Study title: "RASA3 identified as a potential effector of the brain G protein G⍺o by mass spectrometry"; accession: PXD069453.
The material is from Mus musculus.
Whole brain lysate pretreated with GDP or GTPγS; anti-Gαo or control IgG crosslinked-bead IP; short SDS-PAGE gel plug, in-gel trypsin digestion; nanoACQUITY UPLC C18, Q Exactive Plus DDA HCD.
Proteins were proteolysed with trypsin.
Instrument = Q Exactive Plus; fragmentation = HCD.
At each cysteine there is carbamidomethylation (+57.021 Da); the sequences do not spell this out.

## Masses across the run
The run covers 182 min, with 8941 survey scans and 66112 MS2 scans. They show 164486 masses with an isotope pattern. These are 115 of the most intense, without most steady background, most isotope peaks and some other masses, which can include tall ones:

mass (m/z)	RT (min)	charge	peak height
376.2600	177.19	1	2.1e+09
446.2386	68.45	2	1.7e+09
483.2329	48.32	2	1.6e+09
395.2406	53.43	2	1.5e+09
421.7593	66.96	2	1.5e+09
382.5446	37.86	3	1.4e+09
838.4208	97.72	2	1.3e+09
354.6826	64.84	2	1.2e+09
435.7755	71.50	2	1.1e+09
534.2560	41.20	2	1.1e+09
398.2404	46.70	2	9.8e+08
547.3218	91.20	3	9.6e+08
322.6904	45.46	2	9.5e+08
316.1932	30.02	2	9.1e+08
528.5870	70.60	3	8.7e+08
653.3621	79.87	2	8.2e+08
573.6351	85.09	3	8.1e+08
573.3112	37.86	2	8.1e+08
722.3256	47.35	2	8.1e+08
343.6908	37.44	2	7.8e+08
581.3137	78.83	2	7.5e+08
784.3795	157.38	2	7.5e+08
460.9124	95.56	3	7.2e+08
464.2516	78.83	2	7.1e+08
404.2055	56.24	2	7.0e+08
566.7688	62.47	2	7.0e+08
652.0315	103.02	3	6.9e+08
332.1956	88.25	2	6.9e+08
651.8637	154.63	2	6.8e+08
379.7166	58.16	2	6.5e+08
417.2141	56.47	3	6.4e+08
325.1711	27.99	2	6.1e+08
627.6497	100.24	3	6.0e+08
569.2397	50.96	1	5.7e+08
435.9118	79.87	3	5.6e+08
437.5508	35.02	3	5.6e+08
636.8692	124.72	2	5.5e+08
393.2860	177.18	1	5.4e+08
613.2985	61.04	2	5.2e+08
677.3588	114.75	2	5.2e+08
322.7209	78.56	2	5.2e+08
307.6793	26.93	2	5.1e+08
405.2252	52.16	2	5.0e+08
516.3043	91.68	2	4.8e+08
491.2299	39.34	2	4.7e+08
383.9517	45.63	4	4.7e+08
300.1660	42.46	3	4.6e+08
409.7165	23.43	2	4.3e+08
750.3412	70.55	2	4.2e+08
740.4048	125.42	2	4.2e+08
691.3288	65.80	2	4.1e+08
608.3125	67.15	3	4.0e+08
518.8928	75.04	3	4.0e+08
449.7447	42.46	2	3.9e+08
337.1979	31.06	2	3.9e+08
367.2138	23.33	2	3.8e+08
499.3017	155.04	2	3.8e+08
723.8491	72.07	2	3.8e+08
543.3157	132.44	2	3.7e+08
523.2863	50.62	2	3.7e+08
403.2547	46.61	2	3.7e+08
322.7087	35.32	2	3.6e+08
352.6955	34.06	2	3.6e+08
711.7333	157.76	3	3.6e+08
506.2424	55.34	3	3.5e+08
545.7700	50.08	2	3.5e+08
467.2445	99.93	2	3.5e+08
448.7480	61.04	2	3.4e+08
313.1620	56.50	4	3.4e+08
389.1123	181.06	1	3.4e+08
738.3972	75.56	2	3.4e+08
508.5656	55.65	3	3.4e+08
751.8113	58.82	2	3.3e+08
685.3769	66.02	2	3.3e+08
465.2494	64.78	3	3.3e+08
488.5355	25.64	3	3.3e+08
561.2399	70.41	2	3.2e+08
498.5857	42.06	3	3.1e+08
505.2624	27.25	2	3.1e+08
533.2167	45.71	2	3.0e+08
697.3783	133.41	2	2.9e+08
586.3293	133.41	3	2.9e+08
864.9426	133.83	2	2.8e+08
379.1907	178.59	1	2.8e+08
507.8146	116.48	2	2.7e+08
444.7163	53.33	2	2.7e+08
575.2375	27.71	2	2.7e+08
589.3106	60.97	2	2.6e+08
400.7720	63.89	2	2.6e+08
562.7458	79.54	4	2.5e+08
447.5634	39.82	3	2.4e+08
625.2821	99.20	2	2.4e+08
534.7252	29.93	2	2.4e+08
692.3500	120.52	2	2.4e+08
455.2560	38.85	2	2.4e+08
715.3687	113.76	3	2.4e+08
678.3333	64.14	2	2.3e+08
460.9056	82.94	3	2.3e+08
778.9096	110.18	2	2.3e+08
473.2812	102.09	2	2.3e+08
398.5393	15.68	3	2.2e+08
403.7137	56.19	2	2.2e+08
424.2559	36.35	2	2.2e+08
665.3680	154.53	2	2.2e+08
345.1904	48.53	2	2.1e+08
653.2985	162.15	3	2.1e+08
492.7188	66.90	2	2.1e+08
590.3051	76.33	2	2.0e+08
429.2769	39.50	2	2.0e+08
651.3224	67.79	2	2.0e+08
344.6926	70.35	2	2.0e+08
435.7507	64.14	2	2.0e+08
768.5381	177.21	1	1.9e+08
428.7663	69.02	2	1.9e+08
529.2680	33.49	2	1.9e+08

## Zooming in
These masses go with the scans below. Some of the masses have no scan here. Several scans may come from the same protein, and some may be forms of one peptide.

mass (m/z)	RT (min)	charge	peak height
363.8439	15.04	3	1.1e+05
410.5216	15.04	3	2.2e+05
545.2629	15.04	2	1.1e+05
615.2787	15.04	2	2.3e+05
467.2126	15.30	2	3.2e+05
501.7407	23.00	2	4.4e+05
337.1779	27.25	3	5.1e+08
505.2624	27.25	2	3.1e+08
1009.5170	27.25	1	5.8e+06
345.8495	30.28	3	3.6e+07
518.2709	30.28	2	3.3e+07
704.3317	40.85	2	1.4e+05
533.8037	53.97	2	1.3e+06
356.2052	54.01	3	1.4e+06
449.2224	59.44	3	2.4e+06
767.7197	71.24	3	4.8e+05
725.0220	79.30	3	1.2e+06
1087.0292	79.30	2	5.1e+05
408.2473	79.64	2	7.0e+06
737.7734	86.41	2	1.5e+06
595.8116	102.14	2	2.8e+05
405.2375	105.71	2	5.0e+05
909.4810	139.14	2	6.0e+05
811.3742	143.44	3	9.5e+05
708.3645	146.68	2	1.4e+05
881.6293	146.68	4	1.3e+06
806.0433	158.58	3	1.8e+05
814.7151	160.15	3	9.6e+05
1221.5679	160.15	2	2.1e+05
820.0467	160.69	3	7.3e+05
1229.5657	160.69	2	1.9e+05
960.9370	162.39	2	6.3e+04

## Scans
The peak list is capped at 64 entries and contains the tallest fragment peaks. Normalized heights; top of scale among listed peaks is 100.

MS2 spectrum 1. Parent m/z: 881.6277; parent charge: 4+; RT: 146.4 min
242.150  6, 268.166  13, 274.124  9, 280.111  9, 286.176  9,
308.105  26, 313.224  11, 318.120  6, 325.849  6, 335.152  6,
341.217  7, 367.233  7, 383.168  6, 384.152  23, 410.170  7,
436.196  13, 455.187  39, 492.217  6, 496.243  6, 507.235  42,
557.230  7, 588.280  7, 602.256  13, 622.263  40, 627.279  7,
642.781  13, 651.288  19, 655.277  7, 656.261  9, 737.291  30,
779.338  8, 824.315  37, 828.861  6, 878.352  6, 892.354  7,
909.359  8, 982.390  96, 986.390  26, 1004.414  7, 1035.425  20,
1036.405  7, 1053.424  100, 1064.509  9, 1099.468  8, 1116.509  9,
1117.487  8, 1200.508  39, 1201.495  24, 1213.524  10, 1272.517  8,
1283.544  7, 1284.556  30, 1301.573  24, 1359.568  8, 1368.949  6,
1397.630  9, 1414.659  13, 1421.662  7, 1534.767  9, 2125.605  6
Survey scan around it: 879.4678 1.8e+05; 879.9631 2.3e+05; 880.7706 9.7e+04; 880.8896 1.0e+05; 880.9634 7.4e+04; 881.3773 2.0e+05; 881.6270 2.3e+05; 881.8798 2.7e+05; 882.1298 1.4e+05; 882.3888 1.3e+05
Peak identities: none
Proposed peptide: none found

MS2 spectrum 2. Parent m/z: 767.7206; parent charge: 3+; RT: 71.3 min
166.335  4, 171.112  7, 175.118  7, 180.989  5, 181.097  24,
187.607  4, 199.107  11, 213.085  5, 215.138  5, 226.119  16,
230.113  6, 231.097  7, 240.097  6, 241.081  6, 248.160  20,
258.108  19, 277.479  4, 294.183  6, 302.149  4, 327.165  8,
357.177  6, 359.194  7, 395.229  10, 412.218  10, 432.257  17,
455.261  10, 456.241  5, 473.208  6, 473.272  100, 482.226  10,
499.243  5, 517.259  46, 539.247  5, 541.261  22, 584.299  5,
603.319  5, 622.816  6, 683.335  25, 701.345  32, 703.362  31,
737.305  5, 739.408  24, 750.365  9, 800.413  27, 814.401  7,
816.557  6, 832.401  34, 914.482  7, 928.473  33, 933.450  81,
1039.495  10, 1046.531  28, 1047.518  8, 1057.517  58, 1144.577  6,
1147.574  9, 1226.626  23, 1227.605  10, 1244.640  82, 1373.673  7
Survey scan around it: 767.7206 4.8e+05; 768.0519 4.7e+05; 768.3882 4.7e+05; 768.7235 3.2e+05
Peak identities:
  248.16 y2 +TK
  473.27 y4 +PQ
  703.36 y6 +TE
  832.40 y7 +E
  933.45 y8 +T
  1046.53 y9 +L
  1147.57 y10 +T
  1244.64 y11 +P
  622.82 y11++
  1373.67 y12 +E
  359.19 b3 +KET
  517.26 b5 +SA
  701.35 b7 +PS
  800.41 b8 +V
  928.47 b9 +Q
  1057.52 b10 +E
  455.26 y4-H2O
  456.24 y4-NH3
  584.30 y5-H2O
  814.40 y7-H2O
  1226.63 y11-H2O
  1227.61 y11-NH3
  499.24 b5-H2O
  683.34 b7-H2O
  1039.50 b10-H2O
  171.11 int. PT-CO
  181.10 int. PT-H2O
  199.11 int. PT
  213.09 int. ET-H2O
  215.14 int. TL
  226.12 int. PQ
  230.11 int. QT
  231.10 int. ET
  240.10 int. QE-H2O
  258.11 int. QE
  327.17 int. PQT
  357.18 int. VQE
  412.22 int. PSVQ
  541.26 int. PSVQE
Proposed peptide: KETSAPSVQEPTLTETEPQTK
P(correct): 99%
Source protein: Microtubule-associated protein 2 (Map2, P20357)

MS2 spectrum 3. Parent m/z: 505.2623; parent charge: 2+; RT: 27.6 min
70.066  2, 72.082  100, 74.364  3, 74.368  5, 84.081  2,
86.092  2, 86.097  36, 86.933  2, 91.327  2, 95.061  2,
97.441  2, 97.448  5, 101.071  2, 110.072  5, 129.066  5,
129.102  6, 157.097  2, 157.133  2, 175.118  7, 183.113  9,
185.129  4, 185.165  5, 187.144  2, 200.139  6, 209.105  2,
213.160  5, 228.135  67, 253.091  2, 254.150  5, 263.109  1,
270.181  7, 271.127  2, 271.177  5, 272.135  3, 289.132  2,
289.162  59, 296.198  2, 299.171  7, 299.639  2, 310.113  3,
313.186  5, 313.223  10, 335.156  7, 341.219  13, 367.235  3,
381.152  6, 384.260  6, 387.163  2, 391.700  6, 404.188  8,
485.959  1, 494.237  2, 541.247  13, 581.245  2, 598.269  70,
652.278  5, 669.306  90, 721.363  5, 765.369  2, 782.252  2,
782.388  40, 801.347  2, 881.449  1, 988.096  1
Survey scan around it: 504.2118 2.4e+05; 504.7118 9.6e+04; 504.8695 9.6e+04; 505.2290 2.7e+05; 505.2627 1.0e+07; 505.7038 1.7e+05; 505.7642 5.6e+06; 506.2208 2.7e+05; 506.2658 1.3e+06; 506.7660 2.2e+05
Peak identities:
  175.12 y1 +R
  289.16 y2 +N
  404.19 y3 +D
  541.25 y4 +H
  598.27 y5 +G
  299.64 y5++
  669.31 y6 +A
  335.16 y6++
  782.39 y7 +L
  391.70 y7++
  881.45 y8 +V
  129.07 b2 +AG
  228.14 b3 +V
  341.22 b4 +L
  721.36 b8
  272.14 y2-NH3
  387.16 y3-NH3
  581.25 y5-NH3
  652.28 y6-NH3
  765.37 y7-NH3
  101.07 a2
  200.14 a3
  313.22 a4
  129.10 int. GV-CO
  157.10 int. GV
  157.13 int. LA-CO
  185.13 int. LA
  185.17 int. VL-CO
  213.16 int. VL
  253.09 int. HD
  270.18 int. GVL
  310.11 int. GHD
  381.15 int. AGHD
  72.08 imm. V
  86.10 imm. L/I
  110.07 imm. H
Proposed peptide: AGVLAGHDNR
P(correct): 99%
Source protein: Guanine nucleotide-binding protein G(I)/G(S)/G(T) subunit beta-1 (Gnb1, P62874) (or a close relative)

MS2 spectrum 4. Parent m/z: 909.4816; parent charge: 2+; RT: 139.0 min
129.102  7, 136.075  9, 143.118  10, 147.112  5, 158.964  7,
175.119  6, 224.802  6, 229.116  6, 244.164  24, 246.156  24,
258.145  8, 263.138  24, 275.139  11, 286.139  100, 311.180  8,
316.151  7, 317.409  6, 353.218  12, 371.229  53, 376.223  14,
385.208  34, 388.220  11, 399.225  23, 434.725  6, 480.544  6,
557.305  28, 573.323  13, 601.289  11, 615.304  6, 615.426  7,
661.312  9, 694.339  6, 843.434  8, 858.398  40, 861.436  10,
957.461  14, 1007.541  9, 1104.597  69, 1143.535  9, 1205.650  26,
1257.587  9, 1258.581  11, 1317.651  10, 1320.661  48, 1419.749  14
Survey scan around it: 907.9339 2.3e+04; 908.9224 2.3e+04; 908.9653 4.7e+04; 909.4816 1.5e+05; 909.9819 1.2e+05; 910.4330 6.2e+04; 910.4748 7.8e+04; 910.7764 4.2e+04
Peak identities:
  147.11 y1 +K
  244.16 y2 +P
  573.32 y5 +ESL
  1007.54 y9
  1104.60 y10 +P
  1205.65 y11 +T
  1320.66 y12 +D
  1419.75 y13 +V
  229.12 b2 +LD
  286.14 b3 +G
  399.23 b4 +L
  129.10 y1-H2O
  258.15 a3
  371.23 a4
  316.15 int. VDT
  385.21 int. DGLV
  136.08 imm. Y
Proposed peptide: LDGLVDTPTGYIESLPK
P(correct): 99%
Source protein: Nucleosome assembly protein 1-like 1 (Nap1l1, P28656)

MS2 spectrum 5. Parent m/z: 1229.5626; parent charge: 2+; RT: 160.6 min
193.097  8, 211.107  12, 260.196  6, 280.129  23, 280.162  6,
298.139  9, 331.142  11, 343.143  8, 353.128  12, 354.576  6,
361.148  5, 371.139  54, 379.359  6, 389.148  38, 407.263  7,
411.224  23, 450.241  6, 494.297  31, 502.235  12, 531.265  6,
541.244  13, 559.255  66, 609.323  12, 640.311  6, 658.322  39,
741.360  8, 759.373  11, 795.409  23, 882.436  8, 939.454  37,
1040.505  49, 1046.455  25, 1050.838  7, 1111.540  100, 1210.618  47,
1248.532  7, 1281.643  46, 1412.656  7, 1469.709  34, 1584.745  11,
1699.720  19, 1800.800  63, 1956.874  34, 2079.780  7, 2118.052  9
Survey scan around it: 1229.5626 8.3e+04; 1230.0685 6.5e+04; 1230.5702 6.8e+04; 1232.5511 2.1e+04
Peak identities:
  260.20 y2 +LK
  407.26 y3 +F
  494.30 y4 +S
  609.32 y5 +D
  795.41 y6 +W
  882.44 y7 +S
  939.45 y8 +G
  1040.51 y9 +T
  1111.54 y10 +A
  1210.62 y11 +V
  1281.64 y12 +A
  1469.71 y14 +GM
  1584.75 y15 +D
  1800.80 y17 +TD
  1956.87 y19 +GV
  389.15 b3 +[Acetyl]-VSC
  502.24 b4 +L
  559.26 b5 +G
  658.32 b6 +V
  759.37 b7 +T
  1046.46 b10 +DDG
  1248.53 b12 +MA
  211.11 b2-H2O
  371.14 b3-H2O
  541.24 b5-H2O
  640.31 b6-H2O
  741.36 b7-H2O
  361.15 a3
  331.14 int. CLG
Proposed peptide: [Acetyl]-VSCLGVTDDGMAVATGSWDSFLK
P(correct): 90%
Source protein: Guanine nucleotide-binding protein G(I)/G(S)/G(T) subunit beta-1 (Gnb1, P62874) (or a close relative)

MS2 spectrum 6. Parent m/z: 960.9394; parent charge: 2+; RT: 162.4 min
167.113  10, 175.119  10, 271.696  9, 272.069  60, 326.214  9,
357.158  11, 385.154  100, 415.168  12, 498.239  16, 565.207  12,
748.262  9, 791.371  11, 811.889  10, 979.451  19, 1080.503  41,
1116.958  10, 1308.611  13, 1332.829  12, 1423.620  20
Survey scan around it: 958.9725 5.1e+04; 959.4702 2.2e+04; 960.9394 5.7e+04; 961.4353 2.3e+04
Peak identities:
  175.12 y1 +R
  791.37 y6
  979.45 y8 +TS
  1080.50 y9 +T
  1308.61 y11 +DL
  272.07 b2 +CQ[Ammonia-loss]
  385.15 b3 +L
  498.24 b4 +L
  357.16 a3
Proposed peptide: CQ[Ammonia-loss]LLDDLTTSEMDQLR
P(correct): 75%
Source protein: Ubiquitin carboxyl-terminal hydrolase 24 (Usp24, B1AY13), if the peptide is right

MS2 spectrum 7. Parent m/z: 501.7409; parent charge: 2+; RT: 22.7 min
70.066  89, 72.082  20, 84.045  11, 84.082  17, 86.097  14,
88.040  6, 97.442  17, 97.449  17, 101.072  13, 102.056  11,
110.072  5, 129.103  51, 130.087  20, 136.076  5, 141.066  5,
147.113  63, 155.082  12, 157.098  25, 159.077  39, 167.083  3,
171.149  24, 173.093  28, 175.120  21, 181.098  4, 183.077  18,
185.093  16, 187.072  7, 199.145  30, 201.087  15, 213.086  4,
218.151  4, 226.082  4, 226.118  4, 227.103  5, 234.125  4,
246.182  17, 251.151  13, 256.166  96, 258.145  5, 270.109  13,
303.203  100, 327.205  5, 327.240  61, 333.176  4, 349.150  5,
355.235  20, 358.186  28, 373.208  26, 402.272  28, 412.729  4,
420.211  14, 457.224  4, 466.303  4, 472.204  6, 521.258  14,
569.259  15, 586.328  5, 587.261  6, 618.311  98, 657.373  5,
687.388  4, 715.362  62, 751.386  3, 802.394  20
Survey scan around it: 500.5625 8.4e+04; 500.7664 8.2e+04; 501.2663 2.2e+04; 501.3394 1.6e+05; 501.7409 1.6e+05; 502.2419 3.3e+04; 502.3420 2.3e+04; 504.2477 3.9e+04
Peak identities:
  147.11 y1 +K
  333.18 y3 +AD
  420.21 y4 +S
  521.26 y5 +T
  618.31 y6 +P
  715.36 y7 +P
  358.19 y7++
  802.39 y8 +S
  201.09 b2 +EA
  129.10 y1-H2O
  130.09 y1-NH3
  183.08 b2-H2O
  270.11 b3-H2O
  102.06 a1
  173.09 a2
  472.20 int. PTSAD
  569.26 int. PPTSAD
  70.07 imm. P
  84.05 imm. E-H2O
  84.08 imm. K-NH3
  88.04 imm. D
Proposed peptide: EASPPTSADK
P(correct): 99%
Source protein: Microtubule-associated protein 2 (Map2, P20357)

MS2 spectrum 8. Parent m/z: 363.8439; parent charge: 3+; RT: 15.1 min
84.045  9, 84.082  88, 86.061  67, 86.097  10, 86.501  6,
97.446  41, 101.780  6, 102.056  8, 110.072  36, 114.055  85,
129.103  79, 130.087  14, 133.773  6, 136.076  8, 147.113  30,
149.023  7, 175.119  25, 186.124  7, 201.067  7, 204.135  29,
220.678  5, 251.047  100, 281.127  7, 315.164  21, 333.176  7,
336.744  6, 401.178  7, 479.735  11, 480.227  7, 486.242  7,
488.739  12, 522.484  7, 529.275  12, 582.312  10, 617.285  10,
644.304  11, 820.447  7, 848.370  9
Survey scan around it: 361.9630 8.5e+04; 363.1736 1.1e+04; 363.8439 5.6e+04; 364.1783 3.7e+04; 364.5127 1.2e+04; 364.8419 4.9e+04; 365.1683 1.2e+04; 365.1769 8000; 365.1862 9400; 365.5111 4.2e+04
Peak identities:
  147.11 y1 +K
  204.14 y2 +G
  333.18 y3 +E
  488.74 y8++
  114.06 b1 +[Acetyl]-A
  129.10 y1-H2O
  130.09 y1-NH3
  186.12 y2-H2O
  315.16 y3-H2O
  479.74 y8-H2O++
  480.23 y8-NH3++
  86.06 a1
  401.18 int. DER
  529.28 int. DERK
  84.05 imm. E-H2O
  84.08 imm. K-NH3
  102.06 imm. E
Proposed peptide: [Acetyl]-ADERKDEGK
P(correct): 98%
Source protein: Microtubule-associated protein 2 (Map2, P20357)

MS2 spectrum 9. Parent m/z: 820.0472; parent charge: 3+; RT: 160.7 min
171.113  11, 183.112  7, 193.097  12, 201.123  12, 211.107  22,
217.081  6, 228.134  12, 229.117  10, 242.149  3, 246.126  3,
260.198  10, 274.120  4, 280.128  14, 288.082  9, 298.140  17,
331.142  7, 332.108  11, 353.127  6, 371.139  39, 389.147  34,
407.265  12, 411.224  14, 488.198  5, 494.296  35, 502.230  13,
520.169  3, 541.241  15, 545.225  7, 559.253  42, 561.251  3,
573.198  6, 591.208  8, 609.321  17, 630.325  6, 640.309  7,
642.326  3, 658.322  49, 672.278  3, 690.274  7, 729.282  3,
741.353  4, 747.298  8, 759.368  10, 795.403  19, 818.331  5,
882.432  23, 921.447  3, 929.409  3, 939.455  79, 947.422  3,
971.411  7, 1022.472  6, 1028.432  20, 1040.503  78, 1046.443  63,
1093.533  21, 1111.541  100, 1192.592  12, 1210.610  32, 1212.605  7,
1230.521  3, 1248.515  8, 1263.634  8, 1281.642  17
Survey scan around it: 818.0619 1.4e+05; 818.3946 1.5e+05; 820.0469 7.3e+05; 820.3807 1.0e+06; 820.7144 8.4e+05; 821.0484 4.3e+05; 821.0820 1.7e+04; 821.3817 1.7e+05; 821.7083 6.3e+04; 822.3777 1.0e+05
The same neutral mass as scan 5, at another charge and at about the same time. Recurring here: scan 5's y5, y6, y7, y8, y9, y10, y11 and y12.
Peak identities:
  260.20 y2 +LK
  407.27 y3 +F
  494.30 y4 +S
  609.32 y5 +D
  795.40 y6 +W
  882.43 y7 +S
  939.46 y8 +G
  1040.50 y9 +T
  1111.54 y10 +A
  1210.61 y11 +V
  1281.64 y12 +A
  229.12 b2 +[Acetyl]-VS
  389.15 b3 +C
  502.23 b4 +L
  559.25 b5 +G
  658.32 b6 +V
  759.37 b7 +T
  1046.44 b10 +DDG
  1248.52 b12 +MA
  921.45 y8-H2O
  1093.53 y10-H2O
  1192.59 y11-H2O
  1263.63 y12-H2O
  211.11 b2-H2O
  371.14 b3-H2O
  541.24 b5-H2O
  640.31 b6-H2O
  741.35 b7-H2O
  971.41 b9-H2O
  1028.43 b10-H2O
  1230.52 b12-H2O
  201.12 a2
  630.33 a6
  171.11 int. LG
  217.08 int. TD
  242.15 int. AVA
  246.13 int. CL-CO
  274.12 int. CL
  288.08 int. DDG
  331.14 int. CLG
  332.11 int. TDD
Proposed peptide: [Acetyl]-VSCLGVTDDGMAVATGSWDSFLK
P(correct): 90%
Source protein: Guanine nucleotide-binding protein G(I)/G(S)/G(T) subunit beta-1 (Gnb1, P62874) (or a close relative)

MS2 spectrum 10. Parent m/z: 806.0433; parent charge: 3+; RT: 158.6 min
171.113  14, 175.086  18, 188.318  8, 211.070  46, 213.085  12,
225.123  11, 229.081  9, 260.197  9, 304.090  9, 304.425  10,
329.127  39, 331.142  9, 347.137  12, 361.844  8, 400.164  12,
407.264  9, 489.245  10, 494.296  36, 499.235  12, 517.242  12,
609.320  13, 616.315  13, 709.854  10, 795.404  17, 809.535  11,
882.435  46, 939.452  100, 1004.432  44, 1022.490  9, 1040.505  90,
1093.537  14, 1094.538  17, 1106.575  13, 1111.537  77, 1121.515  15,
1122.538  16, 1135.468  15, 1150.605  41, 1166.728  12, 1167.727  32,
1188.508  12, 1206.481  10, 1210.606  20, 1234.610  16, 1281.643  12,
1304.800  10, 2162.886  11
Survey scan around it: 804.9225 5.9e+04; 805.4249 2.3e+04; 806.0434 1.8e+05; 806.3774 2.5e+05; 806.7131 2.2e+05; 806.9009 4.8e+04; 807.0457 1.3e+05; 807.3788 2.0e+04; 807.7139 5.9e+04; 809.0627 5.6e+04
Compared with scan 5, this peptide measures about 42.00 Da lighter. Shared peaks include scan 5's y5, y6, y7, y8, y9, y10, y11 and y12. Moved by the same mass: scan 5's b3 to 347.14, b5 to 517.24, b6 to 616.32, b10 to 1004.43.
Peak identities:
  260.20 y2 +LK
  407.26 y3 +F
  494.30 y4 +S
  609.32 y5 +D
  795.40 y6 +W
  882.44 y7 +S
  939.45 y8 +G
  1040.51 y9 +T
  1111.54 y10 +A
  1210.61 y11 +V
  1281.64 y12 +A
  347.14 b3 +VSC
  517.24 b5 +LG
  616.32 b6 +V
  1004.43 b10
  1135.47 b11 +M
  1022.49 y9-H2O
  1093.54 y10-H2O
  329.13 b3-H2O
  499.24 b5-H2O
  1188.51 b12-H2O
  489.25 a5
  171.11 int. LG
  331.14 int. CLG
  1094.54 y10-H2O 13C
Proposed peptide: VSCLGVTDDGMAVATGSWDSFLK
P(correct): 99%
Source protein: Guanine nucleotide-binding protein G(I)/G(S)/G(T) subunit beta-1 (Gnb1, P62874) (or a close relative)

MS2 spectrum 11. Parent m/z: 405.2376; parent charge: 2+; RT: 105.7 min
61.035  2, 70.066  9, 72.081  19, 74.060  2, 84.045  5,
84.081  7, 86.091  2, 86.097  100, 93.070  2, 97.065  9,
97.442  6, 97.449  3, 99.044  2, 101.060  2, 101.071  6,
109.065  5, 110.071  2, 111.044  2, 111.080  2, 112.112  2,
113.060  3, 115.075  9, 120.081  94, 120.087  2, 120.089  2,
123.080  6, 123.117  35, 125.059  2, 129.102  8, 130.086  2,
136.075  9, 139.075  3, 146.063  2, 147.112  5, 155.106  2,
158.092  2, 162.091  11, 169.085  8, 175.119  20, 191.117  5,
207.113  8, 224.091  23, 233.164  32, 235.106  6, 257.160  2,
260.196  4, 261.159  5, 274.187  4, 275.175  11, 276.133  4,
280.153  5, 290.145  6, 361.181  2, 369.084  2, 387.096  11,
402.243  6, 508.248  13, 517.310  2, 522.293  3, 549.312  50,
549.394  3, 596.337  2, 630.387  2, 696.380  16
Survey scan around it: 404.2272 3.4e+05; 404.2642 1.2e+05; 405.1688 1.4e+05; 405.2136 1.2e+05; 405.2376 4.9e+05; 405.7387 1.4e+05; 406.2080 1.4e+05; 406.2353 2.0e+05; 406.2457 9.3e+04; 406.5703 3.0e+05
Peak identities: none
Proposed peptide: unknown

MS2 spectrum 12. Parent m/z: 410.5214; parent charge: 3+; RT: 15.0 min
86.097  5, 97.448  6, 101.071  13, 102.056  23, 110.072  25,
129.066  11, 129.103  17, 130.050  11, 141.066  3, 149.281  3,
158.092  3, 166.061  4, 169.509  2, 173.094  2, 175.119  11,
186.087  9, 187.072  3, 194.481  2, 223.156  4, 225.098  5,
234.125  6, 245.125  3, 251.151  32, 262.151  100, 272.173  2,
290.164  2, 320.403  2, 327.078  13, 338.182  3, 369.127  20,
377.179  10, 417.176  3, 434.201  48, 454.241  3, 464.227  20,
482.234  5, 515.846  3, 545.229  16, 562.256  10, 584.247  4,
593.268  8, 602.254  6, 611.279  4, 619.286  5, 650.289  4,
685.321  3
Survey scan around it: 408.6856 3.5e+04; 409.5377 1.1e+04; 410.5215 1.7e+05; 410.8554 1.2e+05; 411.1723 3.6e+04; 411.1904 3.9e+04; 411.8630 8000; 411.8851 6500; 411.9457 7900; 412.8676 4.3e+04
Peak identities:
  175.12 y1 +R
  262.15 y2 +S
  377.18 y3 +D
  434.20 y4 +G
  562.26 y5 +Q
  619.29 y6 +G
  251.15 b2 +LH
  338.18 b3 +S
  482.23 b5 +GS
  611.28 b6 +E
  158.09 y1-NH3
  245.13 y2-NH3
  417.18 y4-NH3
  545.23 y5-NH3
  602.25 y6-NH3
  464.23 b5-H2O
  593.27 b6-H2O
  650.29 b7-H2O
  223.16 a2
  454.24 a5
  186.09 int. GQ
  187.07 int. EG
  225.10 int. HS
  86.10 imm. L/I
  101.07 imm. Q
  102.06 imm. E
  110.07 imm. H
Proposed peptide: LHSGSEGQGDSR
P(correct): 99%
Source protein: Rap1 GTPase-activating protein 2 (Rap1gap2, Q5SVL6)

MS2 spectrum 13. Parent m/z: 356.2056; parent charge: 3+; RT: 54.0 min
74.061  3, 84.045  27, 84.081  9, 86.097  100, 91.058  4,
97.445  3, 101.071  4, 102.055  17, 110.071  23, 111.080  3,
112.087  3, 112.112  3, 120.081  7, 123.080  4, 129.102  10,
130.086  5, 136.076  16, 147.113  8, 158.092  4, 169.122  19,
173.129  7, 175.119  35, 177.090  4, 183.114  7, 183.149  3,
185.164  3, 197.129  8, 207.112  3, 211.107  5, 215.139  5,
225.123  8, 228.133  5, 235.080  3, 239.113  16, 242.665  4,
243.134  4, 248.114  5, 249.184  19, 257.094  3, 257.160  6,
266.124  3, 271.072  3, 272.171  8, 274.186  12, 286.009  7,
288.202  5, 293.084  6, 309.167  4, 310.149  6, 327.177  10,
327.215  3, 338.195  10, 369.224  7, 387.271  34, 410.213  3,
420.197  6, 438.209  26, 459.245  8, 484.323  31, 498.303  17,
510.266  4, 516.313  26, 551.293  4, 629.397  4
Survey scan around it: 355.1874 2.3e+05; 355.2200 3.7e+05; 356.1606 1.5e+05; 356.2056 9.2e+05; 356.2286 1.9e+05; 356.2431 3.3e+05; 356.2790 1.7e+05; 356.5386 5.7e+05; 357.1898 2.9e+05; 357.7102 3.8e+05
Peak identities:
  175.12 y1 +R
  274.19 y2 +V
  387.27 y3 +I
  516.31 y4 +E
  629.40 y5 +I
  239.11 b2 +HT
  310.15 b3 +A
  438.21 b4 +Q
  551.29 b5 +I
  158.09 y1-NH3
  257.16 y2-NH3
  498.30 y4-H2O
  420.20 b4-H2O
  410.21 a4
  215.14 int. IE-CO
  225.12 int. IE-H2O
  243.13 int. IE
  74.06 imm. T
  84.05 imm. E-H2O
  86.10 imm. L/I
  101.07 imm. Q
  102.06 imm. E
  110.07 imm. H
  112.09 imm. R-NH3
Proposed peptide: HTAQIEIVR
P(correct): 99%
Source protein: Inositol 1,4,5-trisphosphate-gated calcium channel ITPR1 (Itpr1, P11881) (or a close relative)

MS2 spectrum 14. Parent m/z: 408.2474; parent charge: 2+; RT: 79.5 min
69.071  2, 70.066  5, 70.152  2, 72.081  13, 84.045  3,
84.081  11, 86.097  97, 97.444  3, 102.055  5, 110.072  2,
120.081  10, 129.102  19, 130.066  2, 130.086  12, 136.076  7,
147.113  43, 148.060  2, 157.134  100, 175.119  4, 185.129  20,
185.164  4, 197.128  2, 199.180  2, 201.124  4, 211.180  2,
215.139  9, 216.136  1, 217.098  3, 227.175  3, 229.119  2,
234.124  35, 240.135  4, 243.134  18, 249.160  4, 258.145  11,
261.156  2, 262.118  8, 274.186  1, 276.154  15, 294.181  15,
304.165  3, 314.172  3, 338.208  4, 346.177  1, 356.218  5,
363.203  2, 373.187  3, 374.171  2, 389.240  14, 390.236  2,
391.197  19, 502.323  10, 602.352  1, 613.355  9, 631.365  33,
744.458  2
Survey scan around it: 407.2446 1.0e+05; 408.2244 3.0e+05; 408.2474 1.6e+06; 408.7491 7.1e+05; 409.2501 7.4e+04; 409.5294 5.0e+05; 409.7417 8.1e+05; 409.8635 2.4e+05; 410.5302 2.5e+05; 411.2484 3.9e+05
Peak identities:
  147.11 y1 +K
  276.15 y2 +E
  389.24 y3 +L
  502.32 y4 +L
  631.37 y5 +E
  744.46 y6 +I
  185.13 b2 +AI
  314.17 b3 +E
  129.10 y1-H2O
  130.09 y1-NH3
  258.15 y2-H2O
  613.36 y5-H2O
  157.13 a2
  199.18 int. LL-CO
  215.14 int. IE-CO
  227.18 int. LL
  243.13 int. IE
  338.21 int. IEL-H2O
  356.22 int. IEL
  84.05 imm. E-H2O
  84.08 imm. K-NH3
  86.10 imm. L/I
  102.06 imm. E
Proposed peptide: AIELLEK
P(correct): 90%
Source protein: Protein lin-7 homolog A (Lin7a, Q8JZS0) (or a close relative)

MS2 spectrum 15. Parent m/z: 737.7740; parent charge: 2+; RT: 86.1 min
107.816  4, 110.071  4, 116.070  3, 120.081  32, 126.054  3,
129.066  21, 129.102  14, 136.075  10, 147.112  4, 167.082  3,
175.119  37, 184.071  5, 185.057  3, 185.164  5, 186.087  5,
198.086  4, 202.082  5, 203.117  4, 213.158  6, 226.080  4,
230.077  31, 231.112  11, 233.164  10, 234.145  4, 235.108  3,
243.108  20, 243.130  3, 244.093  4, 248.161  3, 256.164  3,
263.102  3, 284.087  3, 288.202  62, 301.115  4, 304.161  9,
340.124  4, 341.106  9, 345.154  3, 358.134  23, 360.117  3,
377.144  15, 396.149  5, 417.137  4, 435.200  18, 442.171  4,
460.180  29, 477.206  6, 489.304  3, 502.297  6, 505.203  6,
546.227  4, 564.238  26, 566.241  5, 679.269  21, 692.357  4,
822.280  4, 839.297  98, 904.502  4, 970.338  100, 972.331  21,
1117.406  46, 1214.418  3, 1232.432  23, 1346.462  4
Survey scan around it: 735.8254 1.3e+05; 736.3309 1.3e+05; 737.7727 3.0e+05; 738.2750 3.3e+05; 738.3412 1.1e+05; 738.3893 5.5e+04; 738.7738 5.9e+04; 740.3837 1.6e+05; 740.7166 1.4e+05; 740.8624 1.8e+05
Peak identities:
  175.12 y1 +R
  304.16 y2 +E
  435.20 y3 +M
  564.24 y4 +E
  679.27 y5 +D
  839.30 y6 +C
  970.34 y7 +M
  1117.41 y8 +F
  1232.43 y9 +D
  1346.46 y10 +N
  129.07 b2 +GA
  243.11 b3 +N
  358.13 b4 +D
  505.20 b5 +F
  546.23 y4-H2O
  822.28 y6-NH3
  1214.42 y9-H2O
  226.08 b3-NH3
  340.12 b4-H2O
  341.11 b4-NH3
  477.21 a5
  186.09 int. AN
  202.08 int. ND-CO
  230.08 int. ND
  235.11 int. DF-CO
  263.10 int. DF
  301.12 int. AND
  377.14 int. NDF
  120.08 imm. F
Proposed peptide: GANDFMCDEMER
P(correct): 99%
Source protein: T-complex protein 1 subunit alpha (Tcp1, P11983)

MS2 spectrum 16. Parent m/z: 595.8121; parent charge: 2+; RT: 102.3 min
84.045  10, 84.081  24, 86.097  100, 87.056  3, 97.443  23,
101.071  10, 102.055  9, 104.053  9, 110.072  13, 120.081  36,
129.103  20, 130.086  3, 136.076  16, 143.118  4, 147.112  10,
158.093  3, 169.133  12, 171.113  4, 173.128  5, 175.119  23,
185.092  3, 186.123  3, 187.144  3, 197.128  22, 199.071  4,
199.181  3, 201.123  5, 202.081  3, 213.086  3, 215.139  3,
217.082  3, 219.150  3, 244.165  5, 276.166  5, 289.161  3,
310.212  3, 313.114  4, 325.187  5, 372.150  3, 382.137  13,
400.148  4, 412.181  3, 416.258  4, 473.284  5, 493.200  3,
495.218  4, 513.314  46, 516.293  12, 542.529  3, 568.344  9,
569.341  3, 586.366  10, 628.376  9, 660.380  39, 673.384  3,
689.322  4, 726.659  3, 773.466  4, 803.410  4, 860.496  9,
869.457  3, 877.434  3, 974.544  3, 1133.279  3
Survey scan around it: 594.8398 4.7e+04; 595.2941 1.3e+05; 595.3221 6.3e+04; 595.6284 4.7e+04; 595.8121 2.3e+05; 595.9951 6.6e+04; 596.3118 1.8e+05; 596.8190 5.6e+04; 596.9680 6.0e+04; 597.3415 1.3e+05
Peak identities:
  175.12 y1 +R
  416.26 y4 +AGI
  513.31 y5 +P
  660.38 y6 +F
  773.47 y7 +L
  860.50 y8 +S
  974.54 y9 +N
  217.08 b2 +ES
  158.09 y1-NH3
  199.07 b2-H2O
  313.11 b3-H2O
  400.15 b4-H2O
  102.06 a1
  143.12 int. GI-CO
  171.11 int. GI
  173.13 int. SL-CO
  201.12 int. SL
  202.08 int. SN
  84.05 imm. E-H2O
  86.10 imm. L/I
  87.06 imm. N
  120.08 imm. F
Proposed peptide: ESNSLFPAGIR
P(correct): 99%
Source protein: Ubiquitin carboxyl-terminal hydrolase 24 (Usp24, B1AY13)

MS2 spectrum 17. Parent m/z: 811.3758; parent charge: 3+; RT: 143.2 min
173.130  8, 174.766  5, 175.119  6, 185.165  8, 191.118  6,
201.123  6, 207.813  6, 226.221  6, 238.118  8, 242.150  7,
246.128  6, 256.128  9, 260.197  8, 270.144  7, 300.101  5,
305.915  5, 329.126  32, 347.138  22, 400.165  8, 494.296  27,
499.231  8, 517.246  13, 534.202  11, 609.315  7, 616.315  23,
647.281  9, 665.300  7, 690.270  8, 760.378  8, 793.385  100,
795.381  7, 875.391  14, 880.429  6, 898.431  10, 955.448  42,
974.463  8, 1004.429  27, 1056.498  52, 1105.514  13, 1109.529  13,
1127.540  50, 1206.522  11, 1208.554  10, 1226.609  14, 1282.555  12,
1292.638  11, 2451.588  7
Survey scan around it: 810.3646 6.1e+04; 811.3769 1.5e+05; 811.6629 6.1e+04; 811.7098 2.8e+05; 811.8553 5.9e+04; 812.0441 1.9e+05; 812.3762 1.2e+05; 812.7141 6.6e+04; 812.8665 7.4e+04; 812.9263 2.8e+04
Against scan 10, this peptide measures about 16.00 Da heavier. Recurring here: that scan's b3, b5, b6, b10, y2, y4 and y5. Moved by the same mass: scan 10's y7 to 898.43, y8 to 955.45, y9 to 1056.50, y10 to 1127.54, y11 to 1226.61.
Peak identities:
  260.20 y2 +LK
  494.30 y4 +SF
  609.32 y5 +D
  898.43 y7 +SW[Oxidation]
  955.45 y8 +G
  1056.50 y9 +T
  1127.54 y10 +A
  1226.61 y11 +V
  347.14 b3 +VSC
  517.25 b5 +LG
  616.32 b6 +V
  1004.43 b10
  1206.52 b12 +MA
  793.39 y6-H2O
  880.43 y7-H2O
  1109.53 y10-H2O
  329.13 b3-H2O
  499.23 b5-H2O
  173.13 int. VT-CO
  201.12 int. VT
  242.15 int. AVA
Proposed peptide: VSCLGVTDDGMAVATGSW[Oxidation]DSFLK
P(correct): 75%
Source protein: Guanine nucleotide-binding protein G(I)/G(S)/G(T) subunit beta-1 (Gnb1, P62874) (or a close relative), if the peptide is right

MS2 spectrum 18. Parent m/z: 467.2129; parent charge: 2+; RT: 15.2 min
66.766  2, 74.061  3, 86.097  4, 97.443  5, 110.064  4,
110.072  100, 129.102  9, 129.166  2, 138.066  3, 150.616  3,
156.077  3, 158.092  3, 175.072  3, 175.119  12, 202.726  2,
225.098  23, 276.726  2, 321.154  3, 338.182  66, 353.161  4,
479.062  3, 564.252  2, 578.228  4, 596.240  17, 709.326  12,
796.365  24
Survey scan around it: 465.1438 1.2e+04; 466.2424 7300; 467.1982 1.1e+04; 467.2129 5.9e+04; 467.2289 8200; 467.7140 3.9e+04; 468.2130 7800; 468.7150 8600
Peak identities:
  175.12 y1 +R
  338.18 y2 +Y
  709.33 y5 +QQD
  796.37 y6 +S
  225.10 b2 +HS
  353.16 b3 +Q
  596.24 b5 +QD
  158.09 y1-NH3
  321.15 y2-NH3
  578.23 b5-H2O
  110.07 imm. H
Proposed peptide: HSQQDYR
P(correct): 99%
Source protein: Inositol 1,4,5-trisphosphate-gated calcium channel ITPR1 (Itpr1, P11881) (or a close relative)

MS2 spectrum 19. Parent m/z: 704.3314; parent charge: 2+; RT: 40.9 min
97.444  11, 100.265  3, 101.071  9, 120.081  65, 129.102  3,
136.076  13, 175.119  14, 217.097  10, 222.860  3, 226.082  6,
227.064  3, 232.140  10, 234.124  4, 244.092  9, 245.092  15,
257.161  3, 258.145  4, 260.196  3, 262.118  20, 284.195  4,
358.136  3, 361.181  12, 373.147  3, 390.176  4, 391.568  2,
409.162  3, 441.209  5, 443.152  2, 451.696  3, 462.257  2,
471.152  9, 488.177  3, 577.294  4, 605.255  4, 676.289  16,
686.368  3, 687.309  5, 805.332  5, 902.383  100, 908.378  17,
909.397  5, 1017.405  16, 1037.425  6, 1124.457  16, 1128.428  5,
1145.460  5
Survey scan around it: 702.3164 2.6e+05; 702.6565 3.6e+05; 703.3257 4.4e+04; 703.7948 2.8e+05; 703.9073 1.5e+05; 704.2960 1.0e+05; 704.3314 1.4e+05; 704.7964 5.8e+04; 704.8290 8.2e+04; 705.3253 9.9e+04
Peak identities:
  175.12 y1 +R
  577.29 y4 +NCK
  908.38 y7 +SDE
  1037.43 y8 +E
  1124.46 y9 +S
  284.20 b3 +LGL
Proposed peptide: LGLSESDENCKR
P(correct): 90%
Source protein: Ubiquitin carboxyl-terminal hydrolase 24 (Usp24, B1AY13)

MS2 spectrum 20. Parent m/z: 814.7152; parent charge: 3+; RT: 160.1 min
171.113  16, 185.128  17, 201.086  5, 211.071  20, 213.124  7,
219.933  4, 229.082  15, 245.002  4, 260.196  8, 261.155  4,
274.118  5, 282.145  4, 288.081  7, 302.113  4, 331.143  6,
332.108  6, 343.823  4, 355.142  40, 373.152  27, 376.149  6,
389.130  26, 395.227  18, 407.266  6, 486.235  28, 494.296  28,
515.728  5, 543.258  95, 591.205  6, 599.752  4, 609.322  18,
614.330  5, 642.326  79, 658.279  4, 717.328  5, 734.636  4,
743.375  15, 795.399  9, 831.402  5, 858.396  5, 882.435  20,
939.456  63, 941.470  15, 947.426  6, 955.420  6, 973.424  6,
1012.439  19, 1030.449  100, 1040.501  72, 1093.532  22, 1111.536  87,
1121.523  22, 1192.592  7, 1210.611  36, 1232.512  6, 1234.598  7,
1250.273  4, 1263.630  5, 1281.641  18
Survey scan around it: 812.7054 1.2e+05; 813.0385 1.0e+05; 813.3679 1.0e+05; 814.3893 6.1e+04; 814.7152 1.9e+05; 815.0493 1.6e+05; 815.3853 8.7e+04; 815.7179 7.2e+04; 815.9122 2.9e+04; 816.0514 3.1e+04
Relative to scan 10, the neutral mass is about 26.02 Da heavier. The peaks in common include that scan's y5, y6, y7, y8, y9, y10, y11 and y12. Shifted by that mass: scan 10's b3 to 373.15, b5 to 543.26, b6 to 642.33, b10 to 1030.45.
Peak identities:
  260.20 y2 +LK
  407.27 y3 +F
  494.30 y4 +S
  609.32 y5 +D
  795.40 y6 +W
  882.44 y7 +S
  939.46 y8 +G
  1040.50 y9 +T
  1111.54 y10 +A
  1210.61 y11 +V
  1281.64 y12 +A
  213.12 b2 +[Delta:H(2)C(2)]-VS
  373.15 b3 +C
  486.24 b4 +L
  543.26 b5 +G
  642.33 b6 +V
  743.38 b7 +T
  858.40 b8 +D
  973.42 b9 +D
  1030.45 b10 +G
  1232.51 b12 +MA
  1093.53 y10-H2O
  1192.59 y11-H2O
  1263.63 y12-H2O
  355.14 b3-H2O
  955.42 b9-H2O
  1012.44 b10-H2O
  185.13 a2
  614.33 a6
  171.11 int. LG
  274.12 int. CL
  288.08 int. DDG
  302.11 int. WD
  331.14 int. CLG
  332.11 int. TDD
  389.13 int. TDDG
Proposed peptide: [Delta:H(2)C(2)]-VSCLGVTDDGMAVATGSWDSFLK
P(correct): 90%
Source protein: Guanine nucleotide-binding protein G(I)/G(S)/G(T) subunit beta-1 (Gnb1, P62874) (or a close relative)

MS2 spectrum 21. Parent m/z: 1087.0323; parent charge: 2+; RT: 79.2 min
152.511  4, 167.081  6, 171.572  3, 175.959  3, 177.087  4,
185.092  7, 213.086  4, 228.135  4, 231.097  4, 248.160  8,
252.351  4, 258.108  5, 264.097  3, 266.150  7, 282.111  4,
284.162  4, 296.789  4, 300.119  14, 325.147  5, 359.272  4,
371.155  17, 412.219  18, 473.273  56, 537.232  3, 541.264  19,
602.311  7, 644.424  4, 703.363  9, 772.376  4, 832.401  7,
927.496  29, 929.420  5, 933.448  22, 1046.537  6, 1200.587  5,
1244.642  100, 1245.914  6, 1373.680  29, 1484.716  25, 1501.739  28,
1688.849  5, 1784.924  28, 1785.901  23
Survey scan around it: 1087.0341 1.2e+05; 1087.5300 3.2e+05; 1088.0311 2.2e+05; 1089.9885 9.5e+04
Compared with scan 2, the neutral mass is about 128.09 Da lighter. The peaks in common include that scan's y2, y4, y6, y7, y8, y9, y11 and y12. Moved by the same mass: scan 2's b3 to 231.10 (b2 here), b10 to 929.42 (b9 here).
Peak identities:
  248.16 y2 +TK
  473.27 y4 +PQ
  602.31 y5 +E
  703.36 y6 +T
  832.40 y7 +E
  933.45 y8 +T
  1046.54 y9 +L
  1244.64 y11 +PT
  1373.68 y12 +E
  1501.74 y13 +Q
  231.10 b2 +ET
  929.42 b9
  1484.72 y13-NH3
  213.09 b2-H2O
  300.12 b3-H2O
  371.16 b4-H2O
  167.08 int. PS-H2O
  185.09 int. PS
  228.14 int. VQ
  258.11 int. QE
  266.15 int. PSV-H2O
  284.16 int. PSV
  412.22 int. PSVQ
  541.26 int. PSVQE
Proposed peptide: ETSAPSVQEPTLTETEPQTK
P(correct): 99%
Source protein: Microtubule-associated protein 2 (Map2, P20357)

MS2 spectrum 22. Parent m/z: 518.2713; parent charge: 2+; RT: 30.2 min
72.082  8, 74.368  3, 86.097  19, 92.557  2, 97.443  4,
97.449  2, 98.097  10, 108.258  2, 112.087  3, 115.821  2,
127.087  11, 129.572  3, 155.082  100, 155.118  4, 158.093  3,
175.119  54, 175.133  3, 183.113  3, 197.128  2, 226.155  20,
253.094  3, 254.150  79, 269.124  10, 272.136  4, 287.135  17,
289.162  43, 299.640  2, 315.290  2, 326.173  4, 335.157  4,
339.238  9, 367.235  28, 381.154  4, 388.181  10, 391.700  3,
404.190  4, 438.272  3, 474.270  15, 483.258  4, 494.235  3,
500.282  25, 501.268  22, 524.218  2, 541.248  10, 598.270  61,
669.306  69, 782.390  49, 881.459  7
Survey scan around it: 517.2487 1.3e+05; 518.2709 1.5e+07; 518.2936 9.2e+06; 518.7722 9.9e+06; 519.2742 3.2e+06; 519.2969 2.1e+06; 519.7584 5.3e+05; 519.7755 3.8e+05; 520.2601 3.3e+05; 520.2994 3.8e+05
Compared with scan 3, the neutral mass is about 26.02 Da heavier. Recurring here: scan 3's y4, y5, y5++, y6, y6++, y7, y7++ and y8. Moved by the same mass: scan 3's b2 to 155.08, b3 to 254.15, b4 to 367.24.
Peak identities:
  175.12 y1 +R
  289.16 y2 +N
  404.19 y3 +D
  541.25 y4 +H
  598.27 y5 +G
  299.64 y5++
  669.31 y6 +A
  335.16 y6++
  782.39 y7 +L
  391.70 y7++
  881.46 y8 +V
  155.08 b2 +[Delta:H(2)C(2)]-AG
  254.15 b3 +V
  367.24 b4 +L
  438.27 b5 +A
  158.09 y1-NH3
  272.14 y2-NH3
  524.22 y4-NH3
  127.09 a2
  226.16 a3
  339.24 a4
  253.09 int. HD
  381.15 int. AGHD
  72.08 imm. V
  86.10 imm. L/I
  112.09 imm. R-NH3
Proposed peptide: [Delta:H(2)C(2)]-AGVLAGHDNR
P(correct): 90%
Source protein: Guanine nucleotide-binding protein G(I)/G(S)/G(T) subunit beta-1 (Gnb1, P62874) (or a close relative)

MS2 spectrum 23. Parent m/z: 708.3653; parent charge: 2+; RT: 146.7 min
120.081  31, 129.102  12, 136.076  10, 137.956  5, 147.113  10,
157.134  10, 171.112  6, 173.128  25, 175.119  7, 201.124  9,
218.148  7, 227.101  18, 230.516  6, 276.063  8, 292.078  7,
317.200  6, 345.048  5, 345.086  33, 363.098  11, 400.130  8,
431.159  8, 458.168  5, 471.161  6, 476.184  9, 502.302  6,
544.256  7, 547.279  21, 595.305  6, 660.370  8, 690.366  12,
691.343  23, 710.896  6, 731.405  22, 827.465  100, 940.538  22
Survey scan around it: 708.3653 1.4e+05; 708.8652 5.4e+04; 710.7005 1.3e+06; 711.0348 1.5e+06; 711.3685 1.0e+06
Peak identities:
  175.12 y1 +R
  502.30 y4 +DIV
  827.47 y7 +PLD
  940.54 y8 +L
  276.06 b2 +CN[Deamidated]
  363.10 b3 +S
  476.18 b4 +L
  345.09 b3-H2O
  458.17 b4-H2O
  173.13 int. SL-CO
  201.12 int. SL
Proposed peptide: CN[Deamidated]SLLPLDDIVR
P(correct): 99%
Source protein: Inositol 1,4,5-trisphosphate-gated calcium channel ITPR1 (Itpr1, P11881) (or a close relative)

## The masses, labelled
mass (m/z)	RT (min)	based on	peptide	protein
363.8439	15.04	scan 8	[Acetyl]-ADERKDEGK	Map2
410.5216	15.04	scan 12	LHSGSEGQGDSR	Rap1gap2
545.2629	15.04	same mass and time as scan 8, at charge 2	[Acetyl]-ADERKDEGK	Map2
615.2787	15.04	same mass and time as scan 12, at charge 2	LHSGSEGQGDSR	Rap1gap2
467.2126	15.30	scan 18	HSQQDYR	Itpr1 (or a close relative)
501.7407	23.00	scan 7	EASPPTSADK	Map2
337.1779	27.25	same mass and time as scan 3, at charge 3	AGVLAGHDNR	Gnb1 (or a close relative)
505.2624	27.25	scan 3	AGVLAGHDNR	Gnb1 (or a close relative)
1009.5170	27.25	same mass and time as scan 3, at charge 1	AGVLAGHDNR	Gnb1 (or a close relative)
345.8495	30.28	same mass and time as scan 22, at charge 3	[Delta:H(2)C(2)]-AGVLAGHDNR	Gnb1 (or a close relative)
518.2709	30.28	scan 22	[Delta:H(2)C(2)]-AGVLAGHDNR	Gnb1 (or a close relative)
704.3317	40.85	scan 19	LGLSESDENCKR	Usp24
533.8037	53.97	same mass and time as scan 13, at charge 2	HTAQIEIVR	Itpr1 (or a close relative)
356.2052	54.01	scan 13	HTAQIEIVR	Itpr1 (or a close relative)
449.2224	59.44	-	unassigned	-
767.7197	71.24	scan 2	KETSAPSVQEPTLTETEPQTK	Map2
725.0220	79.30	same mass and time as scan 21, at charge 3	ETSAPSVQEPTLTETEPQTK	Map2
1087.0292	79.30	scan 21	ETSAPSVQEPTLTETEPQTK	Map2
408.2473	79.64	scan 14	AIELLEK	Lin7a (or a close relative)
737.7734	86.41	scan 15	GANDFMCDEMER	Tcp1
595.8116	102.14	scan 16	ESNSLFPAGIR	Usp24
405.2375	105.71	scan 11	unassigned	-
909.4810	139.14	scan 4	LDGLVDTPTGYIESLPK	Nap1l1
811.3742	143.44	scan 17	VSCLGVTDDGMAVATGSW[Oxidation]DSFLK (uncertain)	Gnb1 (or a close relative), if the peptide is right
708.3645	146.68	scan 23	CN[Deamidated]SLLPLDDIVR	Itpr1 (or a close relative)
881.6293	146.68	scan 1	unassigned	-
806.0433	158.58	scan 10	VSCLGVTDDGMAVATGSWDSFLK	Gnb1 (or a close relative)
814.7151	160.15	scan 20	[Delta:H(2)C(2)]-VSCLGVTDDGMAVATGSWDSFLK	Gnb1 (or a close relative)
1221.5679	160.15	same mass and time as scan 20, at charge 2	[Delta:H(2)C(2)]-VSCLGVTDDGMAVATGSWDSFLK	Gnb1 (or a close relative)
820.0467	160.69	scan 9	[Acetyl]-VSCLGVTDDGMAVATGSWDSFLK	Gnb1 (or a close relative)
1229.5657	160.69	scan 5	[Acetyl]-VSCLGVTDDGMAVATGSWDSFLK	Gnb1 (or a close relative)
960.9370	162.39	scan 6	CQ[Ammonia-loss]LLDDLTTSEMDQLR (uncertain)	Usp24, if the peptide is right

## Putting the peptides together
- Scans 2, 7, 8 and 21: 4 peptides of Microtubule-associated protein 2 (Map2, P20357). These scans cover residues 2-10, 419-439 and 936-945 of its 1828 residues.
- Scans 3, 5, 9, 10, 20 and 22: 2 peptides of Guanine nucleotide-binding protein G(I)/G(S)/G(T) subunit beta-1 (Gnb1, P62874). These scans cover residues 305-337 of its 340 residues. Each could also come from a close relative. Scan 17 may belong here too.
- Scans 13, 18 and 23: 3 peptides of Inositol 1,4,5-trisphosphate-gated calcium channel ITPR1 (Itpr1, P11881). These scans cover residues 562-568, 1396-1407 and 2191-2199 of its 2749 residues. Each could also come from a close relative.
- Scans 16 and 19: 2 peptides of Ubiquitin carboxyl-terminal hydrolase 24 (Usp24, B1AY13). These scans cover residues 160-171 and 1354-1364 of its 2617 residues. Scan 6 may belong here too.